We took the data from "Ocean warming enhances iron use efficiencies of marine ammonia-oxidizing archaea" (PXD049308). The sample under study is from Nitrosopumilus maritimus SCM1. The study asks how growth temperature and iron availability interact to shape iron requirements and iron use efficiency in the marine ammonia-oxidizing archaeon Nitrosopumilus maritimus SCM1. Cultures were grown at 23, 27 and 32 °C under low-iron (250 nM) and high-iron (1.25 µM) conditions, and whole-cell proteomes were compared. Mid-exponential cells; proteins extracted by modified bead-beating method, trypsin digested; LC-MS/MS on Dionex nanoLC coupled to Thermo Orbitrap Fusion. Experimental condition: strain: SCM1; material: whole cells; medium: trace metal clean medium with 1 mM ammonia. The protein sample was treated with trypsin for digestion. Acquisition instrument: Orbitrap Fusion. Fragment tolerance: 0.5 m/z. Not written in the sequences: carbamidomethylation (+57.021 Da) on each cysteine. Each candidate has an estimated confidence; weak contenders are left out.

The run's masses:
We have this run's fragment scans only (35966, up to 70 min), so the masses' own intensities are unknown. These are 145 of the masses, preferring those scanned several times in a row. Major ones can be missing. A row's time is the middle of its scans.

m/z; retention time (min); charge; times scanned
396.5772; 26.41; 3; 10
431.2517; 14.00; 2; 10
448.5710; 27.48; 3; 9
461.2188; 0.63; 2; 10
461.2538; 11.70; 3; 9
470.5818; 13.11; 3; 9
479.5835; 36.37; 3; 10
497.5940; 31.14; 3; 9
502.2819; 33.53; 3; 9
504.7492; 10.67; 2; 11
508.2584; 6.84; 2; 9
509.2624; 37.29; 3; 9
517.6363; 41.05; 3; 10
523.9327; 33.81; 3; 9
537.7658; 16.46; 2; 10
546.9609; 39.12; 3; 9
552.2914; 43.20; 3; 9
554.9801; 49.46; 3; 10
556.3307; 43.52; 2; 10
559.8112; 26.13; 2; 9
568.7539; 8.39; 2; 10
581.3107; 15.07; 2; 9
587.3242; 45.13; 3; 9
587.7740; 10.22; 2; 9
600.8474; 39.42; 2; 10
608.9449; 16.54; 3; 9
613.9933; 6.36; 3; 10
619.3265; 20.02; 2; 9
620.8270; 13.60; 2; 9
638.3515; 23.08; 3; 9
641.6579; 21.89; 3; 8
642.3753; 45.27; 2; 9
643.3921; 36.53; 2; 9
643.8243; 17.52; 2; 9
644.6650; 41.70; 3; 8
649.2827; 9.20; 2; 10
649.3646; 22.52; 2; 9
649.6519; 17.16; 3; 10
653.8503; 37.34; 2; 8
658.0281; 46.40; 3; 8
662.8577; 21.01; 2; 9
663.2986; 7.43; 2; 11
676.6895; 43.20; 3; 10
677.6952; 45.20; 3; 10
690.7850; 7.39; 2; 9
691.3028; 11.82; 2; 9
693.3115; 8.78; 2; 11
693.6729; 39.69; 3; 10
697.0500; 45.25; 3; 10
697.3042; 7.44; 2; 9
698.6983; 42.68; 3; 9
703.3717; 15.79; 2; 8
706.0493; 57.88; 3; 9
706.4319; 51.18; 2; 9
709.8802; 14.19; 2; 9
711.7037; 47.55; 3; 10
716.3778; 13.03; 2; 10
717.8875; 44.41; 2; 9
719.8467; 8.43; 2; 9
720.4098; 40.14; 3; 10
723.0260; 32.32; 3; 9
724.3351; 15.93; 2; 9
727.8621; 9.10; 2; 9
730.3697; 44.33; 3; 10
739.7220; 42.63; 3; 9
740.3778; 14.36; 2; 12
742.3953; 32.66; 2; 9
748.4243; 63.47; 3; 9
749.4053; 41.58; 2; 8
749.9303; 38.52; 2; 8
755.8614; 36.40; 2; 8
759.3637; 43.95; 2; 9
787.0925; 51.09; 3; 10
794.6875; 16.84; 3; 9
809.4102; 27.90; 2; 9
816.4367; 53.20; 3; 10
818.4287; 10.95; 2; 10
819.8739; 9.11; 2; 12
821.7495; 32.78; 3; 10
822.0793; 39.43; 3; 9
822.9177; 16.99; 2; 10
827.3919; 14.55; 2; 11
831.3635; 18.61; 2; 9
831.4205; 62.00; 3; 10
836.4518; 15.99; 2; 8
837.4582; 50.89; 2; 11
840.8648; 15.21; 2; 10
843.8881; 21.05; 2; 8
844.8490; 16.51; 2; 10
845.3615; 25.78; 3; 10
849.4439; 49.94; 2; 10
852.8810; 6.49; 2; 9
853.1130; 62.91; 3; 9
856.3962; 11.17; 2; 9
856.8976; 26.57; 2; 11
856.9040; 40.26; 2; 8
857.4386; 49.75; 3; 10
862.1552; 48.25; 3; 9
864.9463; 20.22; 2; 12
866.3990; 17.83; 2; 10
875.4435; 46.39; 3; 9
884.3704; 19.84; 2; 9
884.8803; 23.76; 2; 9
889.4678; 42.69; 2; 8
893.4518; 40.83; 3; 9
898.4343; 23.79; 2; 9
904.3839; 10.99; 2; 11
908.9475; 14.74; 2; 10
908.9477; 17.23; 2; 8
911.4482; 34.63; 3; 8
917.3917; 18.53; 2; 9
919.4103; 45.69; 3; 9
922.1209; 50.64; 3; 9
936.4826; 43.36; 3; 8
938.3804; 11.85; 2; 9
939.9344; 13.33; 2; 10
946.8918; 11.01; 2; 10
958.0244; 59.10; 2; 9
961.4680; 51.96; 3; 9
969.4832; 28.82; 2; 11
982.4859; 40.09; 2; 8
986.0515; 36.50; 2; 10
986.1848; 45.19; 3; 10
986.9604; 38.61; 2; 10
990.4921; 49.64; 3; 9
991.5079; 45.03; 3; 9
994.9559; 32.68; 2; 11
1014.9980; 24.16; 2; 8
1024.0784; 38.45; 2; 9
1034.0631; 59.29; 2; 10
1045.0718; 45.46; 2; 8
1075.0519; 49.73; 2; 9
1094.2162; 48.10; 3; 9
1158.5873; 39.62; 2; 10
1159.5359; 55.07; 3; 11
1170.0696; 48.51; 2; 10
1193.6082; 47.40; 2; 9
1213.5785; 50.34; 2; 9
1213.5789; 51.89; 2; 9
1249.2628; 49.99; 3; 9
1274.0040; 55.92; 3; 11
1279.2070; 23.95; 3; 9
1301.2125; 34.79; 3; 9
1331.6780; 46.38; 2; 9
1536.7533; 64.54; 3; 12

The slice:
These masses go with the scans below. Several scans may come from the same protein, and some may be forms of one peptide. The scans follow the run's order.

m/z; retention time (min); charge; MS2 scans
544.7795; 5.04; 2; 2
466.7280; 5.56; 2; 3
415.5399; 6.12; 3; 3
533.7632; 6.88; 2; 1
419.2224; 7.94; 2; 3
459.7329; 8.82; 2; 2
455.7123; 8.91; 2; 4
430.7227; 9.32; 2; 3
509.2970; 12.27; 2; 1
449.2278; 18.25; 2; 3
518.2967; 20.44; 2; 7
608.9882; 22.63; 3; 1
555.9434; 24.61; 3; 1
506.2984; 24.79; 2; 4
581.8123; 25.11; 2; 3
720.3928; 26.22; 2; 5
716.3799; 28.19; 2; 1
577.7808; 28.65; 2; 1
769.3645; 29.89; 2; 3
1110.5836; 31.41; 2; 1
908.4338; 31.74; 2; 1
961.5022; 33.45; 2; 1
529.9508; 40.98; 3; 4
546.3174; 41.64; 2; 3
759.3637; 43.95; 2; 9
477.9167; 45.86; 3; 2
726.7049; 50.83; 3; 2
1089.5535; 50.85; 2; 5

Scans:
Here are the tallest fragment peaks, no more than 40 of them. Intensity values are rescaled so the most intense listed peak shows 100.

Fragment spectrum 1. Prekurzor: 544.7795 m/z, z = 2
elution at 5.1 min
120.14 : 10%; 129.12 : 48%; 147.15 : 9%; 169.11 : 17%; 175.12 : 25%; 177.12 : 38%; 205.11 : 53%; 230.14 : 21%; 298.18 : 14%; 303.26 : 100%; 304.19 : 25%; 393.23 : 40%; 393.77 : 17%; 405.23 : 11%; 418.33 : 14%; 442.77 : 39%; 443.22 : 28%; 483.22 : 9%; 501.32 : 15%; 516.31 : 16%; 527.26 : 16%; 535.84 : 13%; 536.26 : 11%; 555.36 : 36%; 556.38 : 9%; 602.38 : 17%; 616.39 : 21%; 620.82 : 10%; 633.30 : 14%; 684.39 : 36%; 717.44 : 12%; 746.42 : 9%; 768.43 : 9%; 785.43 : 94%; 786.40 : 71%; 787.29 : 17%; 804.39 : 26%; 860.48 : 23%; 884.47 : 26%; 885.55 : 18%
Explained peaks:
- 120.14: immonium F
- 175.12: y1
- 177.12: a2
- 205.11: b2
- 303.26: y2
- 304.19: b3
- 393.23: y6++
- 405.23: b4
- 418.33: y3
- 442.77: y7++
- 516.31: b5-H2O or y8++
- 535.84: p-H2O++
- 555.36: y4
- 556.38: y4 13C
- 684.39: y5
- 768.43: y6-NH3 or b7-H2O
- 785.43: y6
- 884.47: y7
- 885.55: y7 13C
Leading candidate: GFVTEHDKR
Probability: 99%
Source protein: ferredoxin--NADP(+) reductase (Nmar_0253, A9A321)

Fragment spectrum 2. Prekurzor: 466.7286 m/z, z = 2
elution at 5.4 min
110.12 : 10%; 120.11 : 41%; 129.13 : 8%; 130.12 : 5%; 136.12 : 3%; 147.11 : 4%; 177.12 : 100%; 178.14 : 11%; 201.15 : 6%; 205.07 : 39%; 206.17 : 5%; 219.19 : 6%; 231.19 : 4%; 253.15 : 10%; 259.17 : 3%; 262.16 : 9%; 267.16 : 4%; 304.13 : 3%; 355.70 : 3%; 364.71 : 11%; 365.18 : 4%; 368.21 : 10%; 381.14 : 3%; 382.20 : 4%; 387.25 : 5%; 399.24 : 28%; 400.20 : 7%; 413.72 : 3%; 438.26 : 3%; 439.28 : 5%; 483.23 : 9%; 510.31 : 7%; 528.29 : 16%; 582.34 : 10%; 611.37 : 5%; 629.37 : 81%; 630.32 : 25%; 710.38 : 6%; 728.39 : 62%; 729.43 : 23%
Compared with scan 1, this peptide measures about 156.10 Da lighter. Recurring here: scan 1's b2 and b3. Shifted by that mass: that scan's y2 to 147.11 (y1 here), y3 to 262.16 (y2 here), y4 to 399.24 (y3 here), y5 to 528.29 (y4 here), y6 to 629.37 (y5 here).
Explained peaks:
- 110.12: immonium H
- 120.11: immonium F
- 129.13: y1-H2O
- 147.11: y1
- 177.12: a2
- 205.07: b2
- 262.16: y2
- 304.13: b3
- 364.71: y6++
- 381.14: y3-H2O
- 382.20: y3-NH3
- 387.25: b4-H2O
- 399.24: y3
- 400.20: y3 13C
- 438.26: y7++
- 510.31: y4-H2O
- 528.29: y4
- 611.37: y5-H2O
- 629.37: y5
- 630.32: y5 13C
- 710.38: y6-H2O
- 728.39: y6
- 729.43: y6 13C
Leading candidate: GFVTEHDK
Probability: 99%
Source protein: ferredoxin--NADP(+) reductase (Nmar_0253, A9A321)

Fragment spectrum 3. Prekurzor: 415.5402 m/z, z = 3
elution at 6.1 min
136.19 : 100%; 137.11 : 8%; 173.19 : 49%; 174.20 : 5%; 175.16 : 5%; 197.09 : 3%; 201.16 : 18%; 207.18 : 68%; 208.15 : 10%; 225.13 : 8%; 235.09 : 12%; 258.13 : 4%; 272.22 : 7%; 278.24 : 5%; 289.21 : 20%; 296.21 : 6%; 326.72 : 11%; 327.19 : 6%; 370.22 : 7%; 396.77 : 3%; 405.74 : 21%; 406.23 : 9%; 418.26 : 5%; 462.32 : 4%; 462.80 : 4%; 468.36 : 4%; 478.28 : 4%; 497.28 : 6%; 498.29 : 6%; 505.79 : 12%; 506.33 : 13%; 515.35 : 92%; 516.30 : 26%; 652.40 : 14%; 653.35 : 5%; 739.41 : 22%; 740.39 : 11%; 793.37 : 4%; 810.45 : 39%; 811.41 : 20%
Explained peaks:
- 136.19: immonium Y
- 207.18: a2
- 235.09: b2
- 258.13: y4++
- 272.22: y2-NH3
- 289.21: y2
- 326.72: y5++
- 370.22: y6++
- 396.77: y7-H2O++
- 405.74: y7++
- 418.26: y3
- 462.32: y8++
- 498.29: y4-NH3
- 505.79: y9++
- 506.33: b5
- 515.35: y4
- 516.30: y4 13C
- 652.40: y5
- 653.35: y5 13C
- 739.41: y6
- 740.39: y6 13C
- 793.37: y7-NH3
- 810.45: y7
- 811.41: y7 13C
Leading candidate: AYSIASHPENR
Probability: 99%
Source protein: ferredoxin--NADP(+) reductase (Nmar_0253, A9A321)

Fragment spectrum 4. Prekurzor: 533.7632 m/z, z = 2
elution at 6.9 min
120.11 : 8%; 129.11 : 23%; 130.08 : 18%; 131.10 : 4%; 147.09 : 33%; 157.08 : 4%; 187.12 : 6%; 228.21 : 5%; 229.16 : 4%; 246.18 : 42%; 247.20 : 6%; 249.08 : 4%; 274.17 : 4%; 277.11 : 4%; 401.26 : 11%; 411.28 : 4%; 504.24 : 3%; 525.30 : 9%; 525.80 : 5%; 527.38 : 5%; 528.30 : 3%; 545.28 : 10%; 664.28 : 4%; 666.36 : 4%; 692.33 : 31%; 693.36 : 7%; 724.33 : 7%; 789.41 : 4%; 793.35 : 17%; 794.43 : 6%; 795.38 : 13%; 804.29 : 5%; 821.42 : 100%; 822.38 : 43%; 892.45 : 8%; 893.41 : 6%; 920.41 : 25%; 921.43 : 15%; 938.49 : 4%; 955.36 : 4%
Explained peaks:
- 120.11: immonium F
- 129.11: a1 or y1-H2O
- 147.09: y1
- 228.21: y2-H2O
- 246.18: y2
- 401.26: b3
- 504.24: y4-H2O
- 527.38: b5-H2O
- 545.28: b5
- 664.28: a6
- 666.36: y6
- 692.33: b6
- 693.36: b6 13C
- 793.35: a7
- 804.29: b7-NH3
- 821.42: b7
- 822.38: b7 13C
- 892.45: y8-H2O or a8
- 920.41: b8
- 921.43: b8 13C
Leading candidate: REDGSFEVK
Probability: 99%
Source protein: ferredoxin--NADP(+) reductase (Nmar_0253, A9A321)

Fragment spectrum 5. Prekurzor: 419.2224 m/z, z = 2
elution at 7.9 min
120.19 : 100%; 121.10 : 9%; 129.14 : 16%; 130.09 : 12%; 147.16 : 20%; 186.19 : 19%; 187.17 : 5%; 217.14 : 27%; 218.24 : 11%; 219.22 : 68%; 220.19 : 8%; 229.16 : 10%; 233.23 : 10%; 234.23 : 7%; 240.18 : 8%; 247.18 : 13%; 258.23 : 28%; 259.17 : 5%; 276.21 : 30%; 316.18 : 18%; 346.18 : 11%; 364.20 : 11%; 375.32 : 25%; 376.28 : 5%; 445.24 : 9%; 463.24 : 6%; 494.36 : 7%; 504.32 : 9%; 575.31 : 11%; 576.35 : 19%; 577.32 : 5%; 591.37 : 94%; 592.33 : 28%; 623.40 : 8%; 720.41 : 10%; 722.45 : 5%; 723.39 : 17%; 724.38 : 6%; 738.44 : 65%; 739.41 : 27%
Explained peaks:
- 120.19: immonium F
- 129.14: y1-H2O
- 147.16: y1
- 219.22: a2
- 229.16: b2-H2O
- 247.18: b2
- 258.23: y2-H2O
- 276.21: y2
- 316.18: b3-H2O
- 375.32: y3
- 376.28: y3 13C
- 445.24: b4-H2O
- 463.24: b4
- 504.32: y4
- 591.37: y5
- 592.33: y5 13C
- 720.41: y6-H2O
- 738.44: y6
- 739.41: y6 13C
Leading candidate: VFSEVEK
Probability: 99%
Source protein: Aspartate--tRNA(Asp/Asn) ligase (aspS, A9A1D2)

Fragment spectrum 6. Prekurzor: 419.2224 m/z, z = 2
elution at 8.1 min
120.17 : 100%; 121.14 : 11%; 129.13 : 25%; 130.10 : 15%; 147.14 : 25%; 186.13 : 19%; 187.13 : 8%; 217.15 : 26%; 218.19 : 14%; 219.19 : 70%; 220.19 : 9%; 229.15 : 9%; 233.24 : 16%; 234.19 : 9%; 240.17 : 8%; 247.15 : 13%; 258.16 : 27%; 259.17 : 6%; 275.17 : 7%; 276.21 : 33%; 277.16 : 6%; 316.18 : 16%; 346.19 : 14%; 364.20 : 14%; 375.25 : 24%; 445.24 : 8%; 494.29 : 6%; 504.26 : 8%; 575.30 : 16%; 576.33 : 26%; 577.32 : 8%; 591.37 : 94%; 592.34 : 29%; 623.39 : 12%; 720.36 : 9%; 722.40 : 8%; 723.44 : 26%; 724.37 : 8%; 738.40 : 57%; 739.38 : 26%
Same precursor as scan 5 and at about the same time. Recurring here: that scan's b2, y1, y2, y3, y4, y5 and y6.
Explained peaks:
- 120.17: immonium F
- 129.13: y1-H2O
- 147.14: y1
- 219.19: a2
- 229.15: b2-H2O
- 247.15: b2
- 258.16: y2-H2O
- 276.21: y2
- 316.18: b3-H2O
- 375.25: y3
- 445.24: b4-H2O
- 504.26: y4
- 591.37: y5
- 592.34: y5 13C
- 720.36: y6-H2O
- 738.40: y6
- 739.38: y6 13C
Leading candidate: VFSEVEK
Probability: 99%
Source protein: Aspartate--tRNA(Asp/Asn) ligase (aspS, A9A1D2)

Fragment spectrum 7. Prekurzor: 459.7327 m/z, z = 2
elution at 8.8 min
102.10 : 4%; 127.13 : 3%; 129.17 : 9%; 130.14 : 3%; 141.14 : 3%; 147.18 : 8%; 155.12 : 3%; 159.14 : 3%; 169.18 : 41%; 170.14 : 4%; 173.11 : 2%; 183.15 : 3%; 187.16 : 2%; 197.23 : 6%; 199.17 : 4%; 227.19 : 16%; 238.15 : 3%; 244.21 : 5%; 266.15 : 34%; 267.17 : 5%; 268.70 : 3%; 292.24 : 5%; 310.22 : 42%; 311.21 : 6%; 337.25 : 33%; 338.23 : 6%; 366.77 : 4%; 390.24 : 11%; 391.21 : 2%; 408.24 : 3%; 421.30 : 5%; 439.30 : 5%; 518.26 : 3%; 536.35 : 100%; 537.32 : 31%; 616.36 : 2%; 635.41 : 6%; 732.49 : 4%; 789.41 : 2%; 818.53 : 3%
Explained peaks:
- 102.10: a1
- 129.17: y1-H2O
- 147.18: y1
- 159.14: a2
- 169.18: b2-H2O
- 187.16: b2
- 266.15: b3-H2O
- 268.70: y4++
- 292.24: y2-H2O
- 310.22: y2
- 366.77: y6++
- 421.30: y3-H2O
- 439.30: y3
- 518.26: y4-H2O
- 536.35: y4
- 537.32: y4 13C
- 635.41: y5
- 732.49: y6
- 789.41: y7
Leading candidate: EGPVPEYK
Probability: 99%
Source protein: ferredoxin--NADP(+) reductase (Nmar_0253, A9A321)

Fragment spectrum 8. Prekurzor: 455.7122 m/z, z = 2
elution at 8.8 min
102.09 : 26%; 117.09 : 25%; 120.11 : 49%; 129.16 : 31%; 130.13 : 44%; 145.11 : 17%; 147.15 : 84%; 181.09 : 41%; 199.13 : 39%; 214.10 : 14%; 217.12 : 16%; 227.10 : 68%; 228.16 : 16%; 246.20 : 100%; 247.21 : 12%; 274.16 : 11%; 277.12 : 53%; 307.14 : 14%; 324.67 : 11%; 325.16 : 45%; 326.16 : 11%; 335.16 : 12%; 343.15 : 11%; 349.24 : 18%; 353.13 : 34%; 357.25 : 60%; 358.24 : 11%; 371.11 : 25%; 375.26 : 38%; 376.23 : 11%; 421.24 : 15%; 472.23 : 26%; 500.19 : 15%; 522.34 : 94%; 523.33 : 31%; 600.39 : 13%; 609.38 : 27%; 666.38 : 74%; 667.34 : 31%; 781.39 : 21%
Against scan 4, this peptide measures about 156.10 Da lighter. Recurring here: that scan's y1, y2 and y6.
Explained peaks:
- 102.09: a1
- 120.11: immonium F
- 129.16: y1-H2O
- 147.15: y1
- 217.12: a2
- 227.10: b2-H2O
- 246.20: y2
- 274.16: a3
- 371.11: b4-H2O
- 375.26: y3
- 376.23: y3 13C
- 522.34: y4
- 523.33: y4 13C
- 609.38: y5
- 666.38: y6
- 667.34: y6 13C
- 781.39: y7
Leading candidate: EDGSFEVK
Probability: 99%
Source protein: ferredoxin--NADP(+) reductase (Nmar_0253, A9A321)

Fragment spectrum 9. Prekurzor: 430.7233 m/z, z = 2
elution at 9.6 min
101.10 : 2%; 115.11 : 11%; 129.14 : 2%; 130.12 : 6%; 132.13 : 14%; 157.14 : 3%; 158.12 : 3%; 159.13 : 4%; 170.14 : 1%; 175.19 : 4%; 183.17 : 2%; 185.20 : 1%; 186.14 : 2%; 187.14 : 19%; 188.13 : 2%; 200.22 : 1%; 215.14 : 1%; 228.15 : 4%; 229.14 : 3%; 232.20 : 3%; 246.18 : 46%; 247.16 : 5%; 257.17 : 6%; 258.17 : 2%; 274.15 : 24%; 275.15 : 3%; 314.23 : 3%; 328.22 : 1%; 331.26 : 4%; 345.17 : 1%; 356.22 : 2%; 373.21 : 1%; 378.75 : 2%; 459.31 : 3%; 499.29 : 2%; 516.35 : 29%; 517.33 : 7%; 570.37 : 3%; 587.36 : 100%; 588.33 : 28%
Explained peaks:
- 157.14: y1-H2O
- 159.13: immonium W
- 175.19: y1
- 232.20: y2
- 246.18: a2
- 274.15: b2
- 314.23: y3-NH3
- 331.26: y3
- 459.31: y4
- 516.35: y5
- 517.33: y5 13C
- 570.37: y6-NH3
- 587.36: y6
- 588.33: y6 13C
Leading candidate: SWAGQVGR
Probability: 99%
Source protein: ferredoxin--NADP(+) reductase (Nmar_0253, A9A321)

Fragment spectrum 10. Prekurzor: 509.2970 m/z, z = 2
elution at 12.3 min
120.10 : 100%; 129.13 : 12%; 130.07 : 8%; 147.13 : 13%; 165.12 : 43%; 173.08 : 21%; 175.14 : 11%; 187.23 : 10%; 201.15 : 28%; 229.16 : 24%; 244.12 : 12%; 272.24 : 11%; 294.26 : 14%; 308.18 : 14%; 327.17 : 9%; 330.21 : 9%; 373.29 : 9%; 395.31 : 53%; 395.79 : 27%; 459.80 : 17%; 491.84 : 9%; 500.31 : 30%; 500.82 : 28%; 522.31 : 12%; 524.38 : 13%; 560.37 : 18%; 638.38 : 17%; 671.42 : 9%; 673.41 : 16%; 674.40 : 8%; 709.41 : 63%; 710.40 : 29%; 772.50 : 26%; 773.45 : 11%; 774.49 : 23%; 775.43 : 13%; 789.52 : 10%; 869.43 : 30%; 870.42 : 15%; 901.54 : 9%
Explained peaks:
- 120.10: immonium F
- 175.14: y1
- 201.15: a2
- 229.16: b2
- 272.24: y2
- 330.21: b3
- 395.31: y6++
- 459.80: y7++
- 500.31: p-H2O++
- 524.38: y4-NH3
- 671.42: y5-NH3
- 772.50: y6-NH3
- 773.45: y6-NH3 13C
- 789.52: y6
- 901.54: y7-NH3
Leading candidate: VETFLRPR
Probability: 99%
Source protein: ferredoxin--NADP(+) reductase (Nmar_0253, A9A321)

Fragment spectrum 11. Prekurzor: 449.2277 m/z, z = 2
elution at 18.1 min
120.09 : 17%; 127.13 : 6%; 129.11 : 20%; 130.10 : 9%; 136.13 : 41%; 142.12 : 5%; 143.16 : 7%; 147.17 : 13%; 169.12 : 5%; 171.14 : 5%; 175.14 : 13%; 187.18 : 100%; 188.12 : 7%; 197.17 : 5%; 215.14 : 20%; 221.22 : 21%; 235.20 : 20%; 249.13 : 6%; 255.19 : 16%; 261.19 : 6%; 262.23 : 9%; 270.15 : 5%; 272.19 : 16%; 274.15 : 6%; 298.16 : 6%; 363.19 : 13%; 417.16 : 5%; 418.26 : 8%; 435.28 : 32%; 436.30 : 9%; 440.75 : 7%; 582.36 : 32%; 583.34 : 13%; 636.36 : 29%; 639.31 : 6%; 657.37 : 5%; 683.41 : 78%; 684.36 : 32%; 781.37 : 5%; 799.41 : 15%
Explained peaks:
- 120.09: immonium F
- 136.13: immonium Y
- 175.14: y1
- 187.18: a2
- 197.17: b2-H2O
- 215.14: b2
- 255.19: y2-NH3
- 272.19: y2
- 298.16: b3-H2O
- 417.16: y3-H2O
- 418.26: y3-NH3
- 435.28: y3
- 436.30: y3 13C
- 582.36: y4
- 583.34: y4 13C
- 683.41: y5
- 684.36: y5 13C
Leading candidate: DVTFYPR
Probability: 99%
Source protein: Aspartate--tRNA(Asp/Asn) ligase (aspS, A9A1D2)

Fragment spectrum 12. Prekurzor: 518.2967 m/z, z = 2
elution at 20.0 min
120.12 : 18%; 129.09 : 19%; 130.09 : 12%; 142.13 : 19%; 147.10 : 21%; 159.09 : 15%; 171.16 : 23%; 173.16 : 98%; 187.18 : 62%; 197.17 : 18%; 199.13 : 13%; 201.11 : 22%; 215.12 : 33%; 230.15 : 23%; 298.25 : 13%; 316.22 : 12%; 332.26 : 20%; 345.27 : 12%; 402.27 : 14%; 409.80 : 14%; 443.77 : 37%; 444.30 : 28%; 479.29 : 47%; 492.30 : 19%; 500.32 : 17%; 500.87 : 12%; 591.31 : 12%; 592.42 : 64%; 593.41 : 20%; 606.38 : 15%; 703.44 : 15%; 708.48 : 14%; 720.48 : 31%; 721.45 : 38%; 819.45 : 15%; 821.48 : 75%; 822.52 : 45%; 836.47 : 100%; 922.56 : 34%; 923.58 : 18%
Explained peaks:
- 120.12: immonium F
- 129.09: y1-H2O
- 147.10: y1
- 187.18: a2
- 197.17: b2-H2O
- 201.11: y2-NH3
- 215.12: b2
- 298.25: b3-H2O
- 316.22: b3
- 332.26: y3
- 402.27: y7-H2O++
- 444.30: b4
- 479.29: y4
- 592.42: y5
- 593.41: y5 13C
- 703.44: y6-NH3
- 720.48: y6
- 821.48: y7
- 822.52: y7 13C
- 922.56: y8
- 923.58: y8 13C
Leading candidate: LTTQLFNAK
Probability: 99%
Source protein: ferredoxin--NADP(+) reductase (Nmar_0253, A9A321)

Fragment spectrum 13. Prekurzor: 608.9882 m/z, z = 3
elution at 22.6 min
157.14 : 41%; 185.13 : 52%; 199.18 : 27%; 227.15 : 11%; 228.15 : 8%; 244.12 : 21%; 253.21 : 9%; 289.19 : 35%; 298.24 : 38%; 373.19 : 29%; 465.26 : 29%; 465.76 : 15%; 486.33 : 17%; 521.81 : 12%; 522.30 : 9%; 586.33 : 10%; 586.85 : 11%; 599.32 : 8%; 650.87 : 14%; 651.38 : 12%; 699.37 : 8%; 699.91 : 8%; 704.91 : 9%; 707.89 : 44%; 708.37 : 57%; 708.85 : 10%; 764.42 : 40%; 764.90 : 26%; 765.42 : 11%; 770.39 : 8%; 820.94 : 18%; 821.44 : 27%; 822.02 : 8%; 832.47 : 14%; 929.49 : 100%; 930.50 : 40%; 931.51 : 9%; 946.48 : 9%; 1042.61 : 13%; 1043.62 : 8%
Explained peaks:
- 157.14: a2 or y1-H2O
- 185.13: b2
- 289.19: y2
- 298.24: b3
- 465.26: y8++
- 521.81: y9++
- 586.33: y10++
- 650.87: y11++
- 707.89: y12++
- 764.42: y13++
- 820.94: y14++
- 832.47: y7
- 929.49: y8
- 930.50: y8 13C
- 1042.61: y9
- 1043.62: y9 13C
Leading candidate: ALLINEELPNGEKDNR
Probability: 99%
Source protein: ferredoxin--NADP(+) reductase (Nmar_0253, A9A321)

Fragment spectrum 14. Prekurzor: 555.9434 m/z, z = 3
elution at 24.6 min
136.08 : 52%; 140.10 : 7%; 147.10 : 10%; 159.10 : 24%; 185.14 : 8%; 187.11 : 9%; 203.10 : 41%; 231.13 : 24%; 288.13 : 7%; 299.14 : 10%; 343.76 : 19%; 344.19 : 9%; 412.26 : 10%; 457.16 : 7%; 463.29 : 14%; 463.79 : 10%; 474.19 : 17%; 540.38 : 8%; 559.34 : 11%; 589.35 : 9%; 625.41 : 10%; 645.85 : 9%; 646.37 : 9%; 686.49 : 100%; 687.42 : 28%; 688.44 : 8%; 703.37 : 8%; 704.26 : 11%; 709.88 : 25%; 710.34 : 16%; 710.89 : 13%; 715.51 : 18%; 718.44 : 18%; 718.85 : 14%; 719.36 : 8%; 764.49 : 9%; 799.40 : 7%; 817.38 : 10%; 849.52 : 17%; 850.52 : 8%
Explained peaks:
- 136.08: immonium Y
- 147.10: y1
- 159.10: immonium W
- 203.10: a2
- 231.13: b2
- 457.16: b4-NH3
- 474.19: b4
- 589.35: y5
- 625.41: y11++
- 686.49: y6
- 687.42: y6 13C
- 704.26: b6
- 718.44: y12++
- 799.40: b7-H2O
- 817.38: b7
- 849.52: y7
- 850.52: y7 13C
Leading candidate: TEWGDDLYPSNLKK
Probability: 99%
Source protein: Aspartate--tRNA(Asp/Asn) ligase (aspS, A9A1D2)

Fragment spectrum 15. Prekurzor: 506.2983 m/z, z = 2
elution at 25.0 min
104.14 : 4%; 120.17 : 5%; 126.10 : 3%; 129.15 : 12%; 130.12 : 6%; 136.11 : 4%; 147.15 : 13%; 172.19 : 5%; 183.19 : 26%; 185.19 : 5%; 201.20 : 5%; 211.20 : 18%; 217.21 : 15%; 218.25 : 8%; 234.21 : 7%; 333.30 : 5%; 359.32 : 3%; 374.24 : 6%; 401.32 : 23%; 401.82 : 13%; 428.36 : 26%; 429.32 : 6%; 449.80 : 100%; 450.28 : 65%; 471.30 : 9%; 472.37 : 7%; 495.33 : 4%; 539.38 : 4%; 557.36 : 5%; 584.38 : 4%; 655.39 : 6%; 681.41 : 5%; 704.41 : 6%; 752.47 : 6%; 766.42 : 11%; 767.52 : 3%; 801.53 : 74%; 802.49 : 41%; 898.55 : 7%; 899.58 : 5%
Explained peaks:
- 120.17: immonium F
- 129.15: y1-H2O
- 147.15: y1
- 183.19: a2
- 201.20: y2-NH3
- 211.20: b2
- 401.32: y7++
- 428.36: y4
- 429.32: y4 13C
- 449.80: y8++
- 539.38: y5-H2O
- 557.36: y5
- 584.38: b5
- 681.41: b6
- 704.41: y6
- 766.42: a7
- 801.53: y7
- 802.49: y7 13C
- 898.55: y8
- 899.58: y8 13C
Leading candidate: IPPFEPIAK
Probability: 99%
Source protein: Aspartate--tRNA(Asp/Asn) ligase (aspS, A9A1D2)

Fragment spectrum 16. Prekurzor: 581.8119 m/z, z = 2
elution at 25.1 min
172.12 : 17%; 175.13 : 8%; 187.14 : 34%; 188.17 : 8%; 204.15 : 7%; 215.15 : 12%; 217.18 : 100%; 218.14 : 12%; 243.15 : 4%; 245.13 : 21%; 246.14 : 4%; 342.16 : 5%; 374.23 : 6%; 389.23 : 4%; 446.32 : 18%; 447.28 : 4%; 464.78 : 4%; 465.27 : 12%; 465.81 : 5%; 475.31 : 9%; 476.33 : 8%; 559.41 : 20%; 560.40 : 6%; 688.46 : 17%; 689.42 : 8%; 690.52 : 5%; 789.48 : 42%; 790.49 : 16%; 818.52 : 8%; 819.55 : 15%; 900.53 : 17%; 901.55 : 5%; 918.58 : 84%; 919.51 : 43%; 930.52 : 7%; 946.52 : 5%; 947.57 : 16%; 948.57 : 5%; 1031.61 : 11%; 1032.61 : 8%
Explained peaks:
- 175.13: y1
- 217.18: a2
- 245.13: b2
- 374.23: b3
- 389.23: y3
- 446.32: y4
- 475.31: b4
- 559.41: y5
- 560.40: y5 13C
- 688.46: y6
- 689.42: y6 13C
- 789.48: y7
- 790.49: y7 13C
- 900.53: y8-H2O
- 918.58: y8
- 919.51: y8 13C
- 1031.61: y9
- 1032.61: y9 13C
Leading candidate: MIETELGTLR
Probability: 99%
Source protein: Aspartate--tRNA(Asp/Asn) ligase (aspS, A9A1D2)

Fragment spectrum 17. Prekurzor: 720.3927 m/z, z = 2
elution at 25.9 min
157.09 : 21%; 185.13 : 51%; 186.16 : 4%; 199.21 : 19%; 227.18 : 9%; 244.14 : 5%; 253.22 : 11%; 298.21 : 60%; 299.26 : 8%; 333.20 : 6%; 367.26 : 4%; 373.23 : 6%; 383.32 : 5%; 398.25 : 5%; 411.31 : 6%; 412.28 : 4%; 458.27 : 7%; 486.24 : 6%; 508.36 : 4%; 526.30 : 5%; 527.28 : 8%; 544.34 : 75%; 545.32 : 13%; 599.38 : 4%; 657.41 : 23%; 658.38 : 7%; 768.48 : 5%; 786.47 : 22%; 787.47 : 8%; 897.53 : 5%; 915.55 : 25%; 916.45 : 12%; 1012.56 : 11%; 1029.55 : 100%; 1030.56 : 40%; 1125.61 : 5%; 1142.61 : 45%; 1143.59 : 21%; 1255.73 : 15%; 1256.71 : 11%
Against scan 13, the neutral mass is about 385.17 Da lighter. Recurring here: that scan's b2 and b3. Shifted by that mass, divided by the ion's charge: that scan's y8 to 544.34 (y5 here), y9 to 657.41 (y6 here), y11++ to 458.27 (y8++ here).
Explained peaks:
- 157.09: a2
- 185.13: b2
- 298.21: b3
- 333.20: y3
- 383.32: a4
- 411.31: b4
- 458.27: y8++
- 508.36: b5-NH3
- 526.30: y5-H2O
- 527.28: y5-NH3
- 544.34: y5
- 545.32: y5 13C
- 657.41: y6
- 658.38: y6 13C
- 768.48: y7-H2O
- 786.47: y7
- 787.47: y7 13C
- 897.53: y8-H2O
- 915.55: y8
- 916.45: y8 13C
- 1012.56: y9-NH3
- 1029.55: y9
- 1030.56: y9 13C
- 1125.61: y10-NH3
- 1142.61: y10
- 1143.59: y10 13C
- 1255.73: y11
- 1256.71: y11 13C
Leading candidate: ALLINEELPNGEK
Probability: 99%
Source protein: ferredoxin--NADP(+) reductase (Nmar_0253, A9A321)

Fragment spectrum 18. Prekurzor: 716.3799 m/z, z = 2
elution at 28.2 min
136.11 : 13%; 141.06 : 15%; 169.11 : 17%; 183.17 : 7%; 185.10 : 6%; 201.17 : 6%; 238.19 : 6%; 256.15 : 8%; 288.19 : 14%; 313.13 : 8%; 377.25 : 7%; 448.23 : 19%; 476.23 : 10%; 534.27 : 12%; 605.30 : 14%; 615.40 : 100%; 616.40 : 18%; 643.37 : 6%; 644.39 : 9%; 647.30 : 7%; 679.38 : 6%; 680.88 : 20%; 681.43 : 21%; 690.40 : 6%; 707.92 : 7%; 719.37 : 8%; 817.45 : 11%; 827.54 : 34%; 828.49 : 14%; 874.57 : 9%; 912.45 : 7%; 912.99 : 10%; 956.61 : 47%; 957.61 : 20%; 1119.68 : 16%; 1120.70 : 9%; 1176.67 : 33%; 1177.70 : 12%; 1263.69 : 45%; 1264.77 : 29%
Explained peaks:
- 136.11: immonium Y
- 141.06: a2
- 169.11: b2
- 238.19: b3-H2O
- 256.15: b3
- 288.19: y2
- 313.13: b4
- 448.23: a5
- 476.23: b5
- 605.30: b6
- 615.40: y5
- 616.40: y5 13C
- 680.88: y12++
- 690.40: a7
- 817.45: b8
- 827.54: y7
- 828.49: y7 13C
- 956.61: y8
- 957.61: y8 13C
- 1119.68: y9
- 1120.70: y9 13C
- 1176.67: y10
- 1177.70: y10 13C
- 1263.69: y11
- 1264.77: y11 13C
Leading candidate: APSGYEIVPTELR
Probability: 99%
Source protein: Aspartate--tRNA(Asp/Asn) ligase (aspS, A9A1D2)

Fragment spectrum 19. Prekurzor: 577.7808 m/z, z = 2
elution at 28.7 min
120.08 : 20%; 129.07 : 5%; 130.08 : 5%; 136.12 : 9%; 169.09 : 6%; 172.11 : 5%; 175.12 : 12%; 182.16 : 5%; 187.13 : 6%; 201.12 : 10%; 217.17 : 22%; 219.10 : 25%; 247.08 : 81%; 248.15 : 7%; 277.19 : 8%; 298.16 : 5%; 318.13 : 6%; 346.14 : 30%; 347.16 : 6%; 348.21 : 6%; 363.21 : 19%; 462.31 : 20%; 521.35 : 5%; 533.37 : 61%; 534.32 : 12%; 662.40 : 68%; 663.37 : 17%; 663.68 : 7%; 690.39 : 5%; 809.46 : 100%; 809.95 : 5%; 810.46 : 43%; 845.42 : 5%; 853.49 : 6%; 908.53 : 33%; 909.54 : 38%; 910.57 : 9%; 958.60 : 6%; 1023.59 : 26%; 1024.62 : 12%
Explained peaks:
- 120.08: immonium F
- 175.12: y1
- 219.10: a2
- 247.08: b2
- 318.13: a3
- 346.14: b3
- 363.21: y3
- 462.31: y4
- 533.37: y5
- 534.32: y5 13C
- 662.40: y6
- 663.37: y6 13C
- 809.46: y7
- 908.53: y8
- 1023.59: y9
- 1024.62: y9 13C
Leading candidate: MDVFEAVSTR
Probability: 99%
Source protein: Nitroreductase (Nmar_0360, A9A472)

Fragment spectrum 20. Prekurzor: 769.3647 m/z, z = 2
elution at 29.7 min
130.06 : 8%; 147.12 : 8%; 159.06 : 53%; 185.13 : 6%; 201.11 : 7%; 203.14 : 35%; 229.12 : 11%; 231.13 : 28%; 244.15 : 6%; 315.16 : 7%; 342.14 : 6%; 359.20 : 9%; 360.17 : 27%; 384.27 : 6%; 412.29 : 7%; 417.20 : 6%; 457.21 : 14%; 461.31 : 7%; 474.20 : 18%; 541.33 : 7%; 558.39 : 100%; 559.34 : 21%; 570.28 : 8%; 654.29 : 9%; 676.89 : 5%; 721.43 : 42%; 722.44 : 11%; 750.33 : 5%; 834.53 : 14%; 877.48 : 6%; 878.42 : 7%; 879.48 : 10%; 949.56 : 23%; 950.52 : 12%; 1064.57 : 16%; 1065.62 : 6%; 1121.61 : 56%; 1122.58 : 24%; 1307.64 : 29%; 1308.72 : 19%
Compared with scan 14, this peptide measures about 128.09 Da lighter. The peaks in common include that scan's b2, b4 and y1. Moved by the same mass, divided by the ion's charge: that scan's y5 to 461.31 (y4 here), y6 to 558.39 (y5 here), y7 to 721.43 (y6 here), y12++ to 654.29 (y11++ here).
Explained peaks:
- 130.06: y1-NH3
- 147.12: y1
- 159.06: immonium W
- 203.14: a2
- 231.13: b2
- 417.20: b3
- 457.21: b4-NH3
- 461.31: y4
- 474.20: b4
- 541.33: y5-NH3
- 558.39: y5
- 559.34: y5 13C
- 654.29: y11++
- 721.43: y6
- 722.44: y6 13C
- 834.53: y7
- 949.56: y8
- 950.52: y8 13C
- 1064.57: y9
- 1065.62: y9 13C
- 1121.61: y10
- 1122.58: y10 13C
- 1307.64: y11
- 1308.72: y11 13C
Leading candidate: TEWGDDLYPSNLK
Probability: 99%
Source protein: Aspartate--tRNA(Asp/Asn) ligase (aspS, A9A1D2)

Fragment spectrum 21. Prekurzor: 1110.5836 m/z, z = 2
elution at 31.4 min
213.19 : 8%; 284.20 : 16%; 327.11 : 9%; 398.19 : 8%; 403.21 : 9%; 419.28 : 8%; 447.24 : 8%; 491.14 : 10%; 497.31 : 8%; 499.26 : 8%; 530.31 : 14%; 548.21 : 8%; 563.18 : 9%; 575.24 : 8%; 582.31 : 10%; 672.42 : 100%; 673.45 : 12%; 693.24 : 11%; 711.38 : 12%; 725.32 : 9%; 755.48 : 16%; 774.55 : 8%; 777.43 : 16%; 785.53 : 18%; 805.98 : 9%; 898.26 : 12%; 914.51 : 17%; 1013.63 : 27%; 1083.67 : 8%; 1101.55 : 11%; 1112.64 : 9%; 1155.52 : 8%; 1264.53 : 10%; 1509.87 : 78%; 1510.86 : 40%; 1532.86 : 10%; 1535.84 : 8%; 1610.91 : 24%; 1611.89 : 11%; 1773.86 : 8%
Explained peaks:
- 213.19: b2
- 284.20: b3
- 419.28: a4
- 447.24: b4
- 575.24: y5
- 582.31: a5
- 672.42: y6
- 673.45: y6 13C
- 711.38: b6
- 755.48: y14++
- 785.53: y7
- 805.98: y15++
- 914.51: y8
- 1013.63: y9
- 1101.55: p-H2O++
- 1112.64: y10
- 1509.87: y14
- 1510.86: y14 13C
- 1610.91: y15
- 1611.89: y15 13C
- 1773.86: y16
Leading candidate: VLAYYTPEGNVVEIPNSQVK
Probability: 99%
Source protein: Uncharacterized protein (Nmar_1436, A9A3S0)

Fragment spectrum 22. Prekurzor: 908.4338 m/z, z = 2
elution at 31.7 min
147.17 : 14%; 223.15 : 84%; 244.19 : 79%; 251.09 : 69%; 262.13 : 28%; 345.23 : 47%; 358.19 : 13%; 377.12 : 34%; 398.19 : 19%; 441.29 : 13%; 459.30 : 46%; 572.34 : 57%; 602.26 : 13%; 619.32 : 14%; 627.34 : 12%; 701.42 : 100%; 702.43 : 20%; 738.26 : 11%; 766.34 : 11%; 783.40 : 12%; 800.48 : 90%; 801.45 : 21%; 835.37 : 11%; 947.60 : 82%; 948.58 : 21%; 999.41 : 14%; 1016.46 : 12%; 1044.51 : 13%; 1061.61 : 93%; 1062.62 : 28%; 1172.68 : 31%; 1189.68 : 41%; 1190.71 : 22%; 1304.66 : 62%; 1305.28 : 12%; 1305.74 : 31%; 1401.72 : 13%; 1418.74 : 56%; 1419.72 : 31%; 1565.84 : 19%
Explained peaks:
- 147.17: y1
- 223.15: a2
- 244.19: y2
- 251.09: b2
- 345.23: y3
- 398.19: b3
- 441.29: y4-H2O
- 459.30: y4
- 572.34: y5
- 627.34: b5
- 701.42: y6
- 702.43: y6 13C
- 738.26: b6-NH3
- 783.40: y13++ or y7-NH3
- 800.48: y7
- 801.45: y7 13C
- 947.60: y8
- 948.58: y8 13C
- 999.41: b8-NH3
- 1016.46: b8
- 1044.51: y9-NH3
- 1061.61: y9
- 1062.62: y9 13C
- 1189.68: y10
- 1190.71: y10 13C
- 1304.66: y11
- 1401.72: y12-NH3
- 1418.74: y12
- 1419.72: y12 13C
- 1565.84: y13
Leading candidate: SYFNDQNFVEINTPK
Probability: 99%
Source protein: Aspartate--tRNA(Asp/Asn) ligase (aspS, A9A1D2)

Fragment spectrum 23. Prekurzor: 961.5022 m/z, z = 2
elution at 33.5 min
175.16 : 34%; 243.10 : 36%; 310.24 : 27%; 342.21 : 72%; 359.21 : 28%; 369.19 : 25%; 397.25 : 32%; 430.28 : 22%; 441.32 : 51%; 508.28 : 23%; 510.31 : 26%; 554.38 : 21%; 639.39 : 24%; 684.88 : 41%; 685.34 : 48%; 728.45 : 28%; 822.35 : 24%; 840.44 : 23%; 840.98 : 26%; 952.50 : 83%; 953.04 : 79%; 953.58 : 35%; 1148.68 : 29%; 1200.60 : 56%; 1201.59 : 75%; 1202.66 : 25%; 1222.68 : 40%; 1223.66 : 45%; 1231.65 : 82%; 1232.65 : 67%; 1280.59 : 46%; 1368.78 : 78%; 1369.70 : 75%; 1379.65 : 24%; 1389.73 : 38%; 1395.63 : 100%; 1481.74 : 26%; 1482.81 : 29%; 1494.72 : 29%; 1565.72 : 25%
Explained peaks:
- 243.10: b2
- 310.24: y2
- 342.21: b3
- 397.25: y3
- 441.32: b4
- 510.31: y4
- 554.38: b5
- 639.39: y5
- 684.88: y12++
- 840.44: y15++
- 952.50: p-H2O++
- 1231.65: y11
- 1232.65: y11 13C
- 1368.78: y12
- 1369.70: y12 13C
- 1481.74: y13
- 1482.81: y13 13C
Leading candidate: EIVVLHGASYVDELSYK
Probability: 99%
Source protein: ferredoxin--NADP(+) reductase (Nmar_0253, A9A321)

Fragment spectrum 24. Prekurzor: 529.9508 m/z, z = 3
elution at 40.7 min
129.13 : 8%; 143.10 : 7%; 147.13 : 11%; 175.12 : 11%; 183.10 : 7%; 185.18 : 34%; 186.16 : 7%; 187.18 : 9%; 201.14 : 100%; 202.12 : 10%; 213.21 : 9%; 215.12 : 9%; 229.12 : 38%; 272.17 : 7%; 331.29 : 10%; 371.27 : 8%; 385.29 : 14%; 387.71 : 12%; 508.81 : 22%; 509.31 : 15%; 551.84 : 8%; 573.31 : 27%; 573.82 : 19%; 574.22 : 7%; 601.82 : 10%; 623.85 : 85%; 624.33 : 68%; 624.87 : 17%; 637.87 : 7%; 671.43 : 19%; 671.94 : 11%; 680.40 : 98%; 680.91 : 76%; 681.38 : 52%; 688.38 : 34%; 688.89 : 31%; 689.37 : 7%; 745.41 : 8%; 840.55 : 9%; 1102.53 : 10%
Explained peaks:
- 175.12: y1
- 201.14: a2
- 229.12: b2
- 331.29: y2
- 387.71: y6++
- 508.81: y8++
- 623.85: y10++
- 671.43: y11-H2O++
- 680.40: y11++
Leading candidate: DLLTELENESIRR
Probability: 99%
Source protein: ferredoxin--NADP(+) reductase (Nmar_0253, A9A321)

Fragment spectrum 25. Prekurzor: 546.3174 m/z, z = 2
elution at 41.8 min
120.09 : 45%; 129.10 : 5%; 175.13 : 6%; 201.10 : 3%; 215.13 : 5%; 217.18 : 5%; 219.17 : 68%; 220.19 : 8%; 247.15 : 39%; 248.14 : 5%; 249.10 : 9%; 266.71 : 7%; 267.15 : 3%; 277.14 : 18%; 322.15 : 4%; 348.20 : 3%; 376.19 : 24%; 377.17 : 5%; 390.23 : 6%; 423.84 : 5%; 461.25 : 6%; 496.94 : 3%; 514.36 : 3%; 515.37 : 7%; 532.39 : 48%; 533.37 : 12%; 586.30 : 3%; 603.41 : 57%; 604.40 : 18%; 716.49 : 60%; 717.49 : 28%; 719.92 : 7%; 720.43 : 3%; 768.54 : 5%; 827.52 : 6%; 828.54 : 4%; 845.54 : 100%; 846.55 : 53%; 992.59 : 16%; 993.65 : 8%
Explained peaks:
- 120.09: immonium F
- 175.13: y1
- 219.17: a2
- 247.15: b2
- 266.71: y4++
- 322.15: y2
- 348.20: a3
- 376.19: b3
- 377.17: b3 13C
- 461.25: a4
- 496.94: y8++
- 514.36: y4-H2O
- 515.37: y4-NH3
- 532.39: y4
- 533.37: y4 13C
- 586.30: y5-NH3
- 603.41: y5
- 604.40: y5 13C
- 716.49: y6
- 717.49: y6 13C
- 827.52: y7-H2O
- 845.54: y7
- 846.55: y7 13C
- 992.59: y8
- 993.65: y8 13C
Leading candidate: VFEIAPIFR
Probability: 99%
Source protein: Aspartate--tRNA(Asp/Asn) ligase (aspS, A9A1D2)

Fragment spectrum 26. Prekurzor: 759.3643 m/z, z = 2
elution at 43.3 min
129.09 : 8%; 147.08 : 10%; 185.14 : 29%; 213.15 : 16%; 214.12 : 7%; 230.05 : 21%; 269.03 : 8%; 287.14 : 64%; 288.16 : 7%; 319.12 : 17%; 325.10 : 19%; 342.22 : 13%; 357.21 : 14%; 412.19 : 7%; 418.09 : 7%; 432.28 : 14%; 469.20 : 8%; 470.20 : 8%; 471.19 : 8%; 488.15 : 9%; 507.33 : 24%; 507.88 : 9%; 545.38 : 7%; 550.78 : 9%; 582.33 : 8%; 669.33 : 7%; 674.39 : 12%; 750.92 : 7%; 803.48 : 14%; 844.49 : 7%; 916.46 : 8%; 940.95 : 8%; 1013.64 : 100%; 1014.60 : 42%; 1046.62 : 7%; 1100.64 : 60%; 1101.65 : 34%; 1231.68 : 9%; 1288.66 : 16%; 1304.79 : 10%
Explained peaks:
- 129.09: y1-H2O
- 147.08: y1
- 213.15: b2-NH3
- 230.05: b2
- 269.03: b3-H2O
- 287.14: b3
- 319.12: y3
- 418.09: b4
- 432.28: y4
- 488.15: b5-NH3
- 507.33: y9++
- 545.38: y5
- 550.78: y10++
- 674.39: y6
- 803.48: y7
- 844.49: b8
- 916.46: y8
- 1013.64: y9
- 1014.60: y9 13C
- 1100.64: y10
- 1101.65: y10 13C
- 1231.68: y11
- 1288.66: y12
Leading candidate: DNGMSPLEELIGDK
Probability: 99%
Source protein: ferredoxin--NADP(+) reductase (Nmar_0253, A9A321)

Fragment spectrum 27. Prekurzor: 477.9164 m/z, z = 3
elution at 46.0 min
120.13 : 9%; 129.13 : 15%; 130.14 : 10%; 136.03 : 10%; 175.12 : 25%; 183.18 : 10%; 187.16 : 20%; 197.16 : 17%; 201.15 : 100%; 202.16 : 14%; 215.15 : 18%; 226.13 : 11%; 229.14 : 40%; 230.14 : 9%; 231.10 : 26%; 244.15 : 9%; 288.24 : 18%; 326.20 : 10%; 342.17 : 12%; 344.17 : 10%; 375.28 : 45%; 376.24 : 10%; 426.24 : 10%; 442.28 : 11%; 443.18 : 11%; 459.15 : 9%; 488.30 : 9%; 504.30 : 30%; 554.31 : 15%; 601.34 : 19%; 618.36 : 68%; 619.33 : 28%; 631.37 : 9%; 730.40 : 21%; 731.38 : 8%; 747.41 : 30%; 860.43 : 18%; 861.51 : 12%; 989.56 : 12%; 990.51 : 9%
Explained peaks:
- 175.12: y1
- 201.15: a2
- 229.14: b2
- 288.24: y2
- 342.17: b3
- 375.28: y3
- 376.24: y3 13C
- 504.30: y4
- 554.31: b5-H2O
- 601.34: y5-NH3
- 618.36: y5
- 619.33: y5 13C
- 730.40: y6-NH3
- 731.38: y6-NH3 13C
- 747.41: y6
- 860.43: y7
- 861.51: y7 13C
- 989.56: y8
- 990.51: y8 13C
Leading candidate: DLLTELENESIR
Probability: 99%
Source protein: ferredoxin--NADP(+) reductase (Nmar_0253, A9A321)

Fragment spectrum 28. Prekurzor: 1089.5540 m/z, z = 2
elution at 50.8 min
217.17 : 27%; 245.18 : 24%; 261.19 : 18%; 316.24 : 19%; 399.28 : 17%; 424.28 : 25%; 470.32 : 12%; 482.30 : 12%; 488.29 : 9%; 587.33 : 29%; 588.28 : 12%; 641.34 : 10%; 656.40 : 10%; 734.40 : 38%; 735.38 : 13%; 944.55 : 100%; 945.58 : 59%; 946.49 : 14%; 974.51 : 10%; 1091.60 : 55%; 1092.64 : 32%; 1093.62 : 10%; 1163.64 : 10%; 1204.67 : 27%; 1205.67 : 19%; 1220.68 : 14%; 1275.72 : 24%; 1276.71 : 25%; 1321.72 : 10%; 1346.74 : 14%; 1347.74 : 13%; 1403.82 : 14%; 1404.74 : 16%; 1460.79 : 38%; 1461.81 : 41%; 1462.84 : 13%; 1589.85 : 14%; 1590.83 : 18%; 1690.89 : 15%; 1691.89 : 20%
Explained peaks:
- 217.17: a2
- 245.18: b2
- 261.19: y2
- 316.24: b3
- 399.28: b4-H2O
- 424.28: y3
- 470.32: b5-H2O
- 488.29: b5
- 587.33: y4
- 588.28: y4 13C
- 734.40: y5
- 735.38: y5 13C
- 944.55: y7
- 945.58: y7 13C
- 974.51: b11
- 1091.60: y8
- 1092.64: y8 13C
- 1204.67: y9
- 1205.67: y9 13C
- 1275.72: y10
- 1346.74: y11
- 1347.74: y11 13C
- 1403.82: y12
- 1460.79: y13
- 1461.81: y13 13C
- 1589.85: y14
- 1690.89: y15
Leading candidate: MIATATEGGAALFPIFYYNK
Probability: 99%
Source protein: Aspartate--tRNA(Asp/Asn) ligase (aspS, A9A1D2)

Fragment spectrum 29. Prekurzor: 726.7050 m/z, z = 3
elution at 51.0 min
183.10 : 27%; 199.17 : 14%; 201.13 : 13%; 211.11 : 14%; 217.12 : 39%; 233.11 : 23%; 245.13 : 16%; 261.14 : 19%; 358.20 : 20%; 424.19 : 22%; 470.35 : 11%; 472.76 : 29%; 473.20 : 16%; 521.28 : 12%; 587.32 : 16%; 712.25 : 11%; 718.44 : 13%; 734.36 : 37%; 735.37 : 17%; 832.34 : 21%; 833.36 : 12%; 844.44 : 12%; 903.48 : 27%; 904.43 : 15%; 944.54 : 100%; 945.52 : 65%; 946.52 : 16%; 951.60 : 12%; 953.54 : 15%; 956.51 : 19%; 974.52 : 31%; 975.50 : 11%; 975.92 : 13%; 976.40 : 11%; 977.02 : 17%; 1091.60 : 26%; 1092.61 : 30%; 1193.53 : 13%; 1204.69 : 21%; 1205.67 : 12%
Same neutral mass as scan 28, in a different charge state and at about the same time. The peaks in common include scan 28's b11, y2, y3, y4, y5, y7, y8 and y9.
Explained peaks:
- 217.12: a2
- 245.13: b2
- 261.14: y2
- 424.19: y3
- 470.35: b5-H2O
- 472.76: y7++
- 587.32: y4
- 718.44: b7
- 734.36: y5
- 735.37: y5 13C
- 832.34: b9
- 833.36: b9 13C
- 903.48: b10
- 904.43: b10 13C
- 944.54: y7
- 945.52: y7 13C
- 956.51: b11-H2O
- 974.52: b11
- 975.50: b11 13C
- 1091.60: y8
- 1204.69: y9
- 1205.67: y9 13C
Leading candidate: MIATATEGGAALFPIFYYNK
Probability: 99%
Source protein: Aspartate--tRNA(Asp/Asn) ligase (aspS, A9A1D2)

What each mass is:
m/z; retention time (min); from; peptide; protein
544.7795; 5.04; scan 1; GFVTEHDKR; ferredoxin--NADP(+) reductase (A9A321)
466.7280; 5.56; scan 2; GFVTEHDK; ferredoxin--NADP(+) reductase (A9A321)
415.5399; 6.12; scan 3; AYSIASHPENR; ferredoxin--NADP(+) reductase (A9A321)
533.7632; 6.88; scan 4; REDGSFEVK; ferredoxin--NADP(+) reductase (A9A321)
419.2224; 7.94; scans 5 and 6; VFSEVEK; aspS
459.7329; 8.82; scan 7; EGPVPEYK; ferredoxin--NADP(+) reductase (A9A321)
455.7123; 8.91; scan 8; EDGSFEVK; ferredoxin--NADP(+) reductase (A9A321)
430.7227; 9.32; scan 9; SWAGQVGR; ferredoxin--NADP(+) reductase (A9A321)
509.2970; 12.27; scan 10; VETFLRPR; ferredoxin--NADP(+) reductase (A9A321)
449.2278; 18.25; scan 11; DVTFYPR; aspS
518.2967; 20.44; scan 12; LTTQLFNAK; ferredoxin--NADP(+) reductase (A9A321)
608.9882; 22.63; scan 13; ALLINEELPNGEKDNR; ferredoxin--NADP(+) reductase (A9A321)
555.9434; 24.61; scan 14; TEWGDDLYPSNLKK; aspS
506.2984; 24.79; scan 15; IPPFEPIAK; aspS
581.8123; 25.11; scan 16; MIETELGTLR; aspS
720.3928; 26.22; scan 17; ALLINEELPNGEK; ferredoxin--NADP(+) reductase (A9A321)
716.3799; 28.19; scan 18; APSGYEIVPTELR; aspS
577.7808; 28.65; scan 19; MDVFEAVSTR; Nitroreductase (A9A472)
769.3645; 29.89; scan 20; TEWGDDLYPSNLK; aspS
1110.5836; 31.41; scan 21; VLAYYTPEGNVVEIPNSQVK; Uncharacterized protein (A9A3S0)
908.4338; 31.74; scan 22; SYFNDQNFVEINTPK; aspS
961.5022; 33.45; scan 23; EIVVLHGASYVDELSYK; ferredoxin--NADP(+) reductase (A9A321)
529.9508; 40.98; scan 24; DLLTELENESIRR; ferredoxin--NADP(+) reductase (A9A321)
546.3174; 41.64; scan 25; VFEIAPIFR; aspS
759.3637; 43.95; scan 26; DNGMSPLEELIGDK; ferredoxin--NADP(+) reductase (A9A321)
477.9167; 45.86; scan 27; DLLTELENESIR; ferredoxin--NADP(+) reductase (A9A321)
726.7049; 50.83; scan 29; MIATATEGGAALFPIFYYNK; aspS
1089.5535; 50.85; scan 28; MIATATEGGAALFPIFYYNK; aspS

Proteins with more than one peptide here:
- Scans 1, 2, 3, 4, 7, 8, 9, 10, 12, 13, 17, 23, 24, 26 and 27: 15 peptides of ferredoxin--NADP(+) reductase (Nmar_0253, A9A321). These scans cover residues 28-35, 57-67, 85-93, 107-122, 151-180, 203-232 and 260-276 of its 281 residues.
- Scans 5, 6, 11, 14, 15, 16, 18, 20, 22, 25, 28 and 29: 10 peptides of Aspartate--tRNA(Asp/Asn) ligase (aspS, A9A1D2). These scans cover residues 1-10, 92-120, 157-191, 213-221, 304-317 and 423-429 of its 436 residues.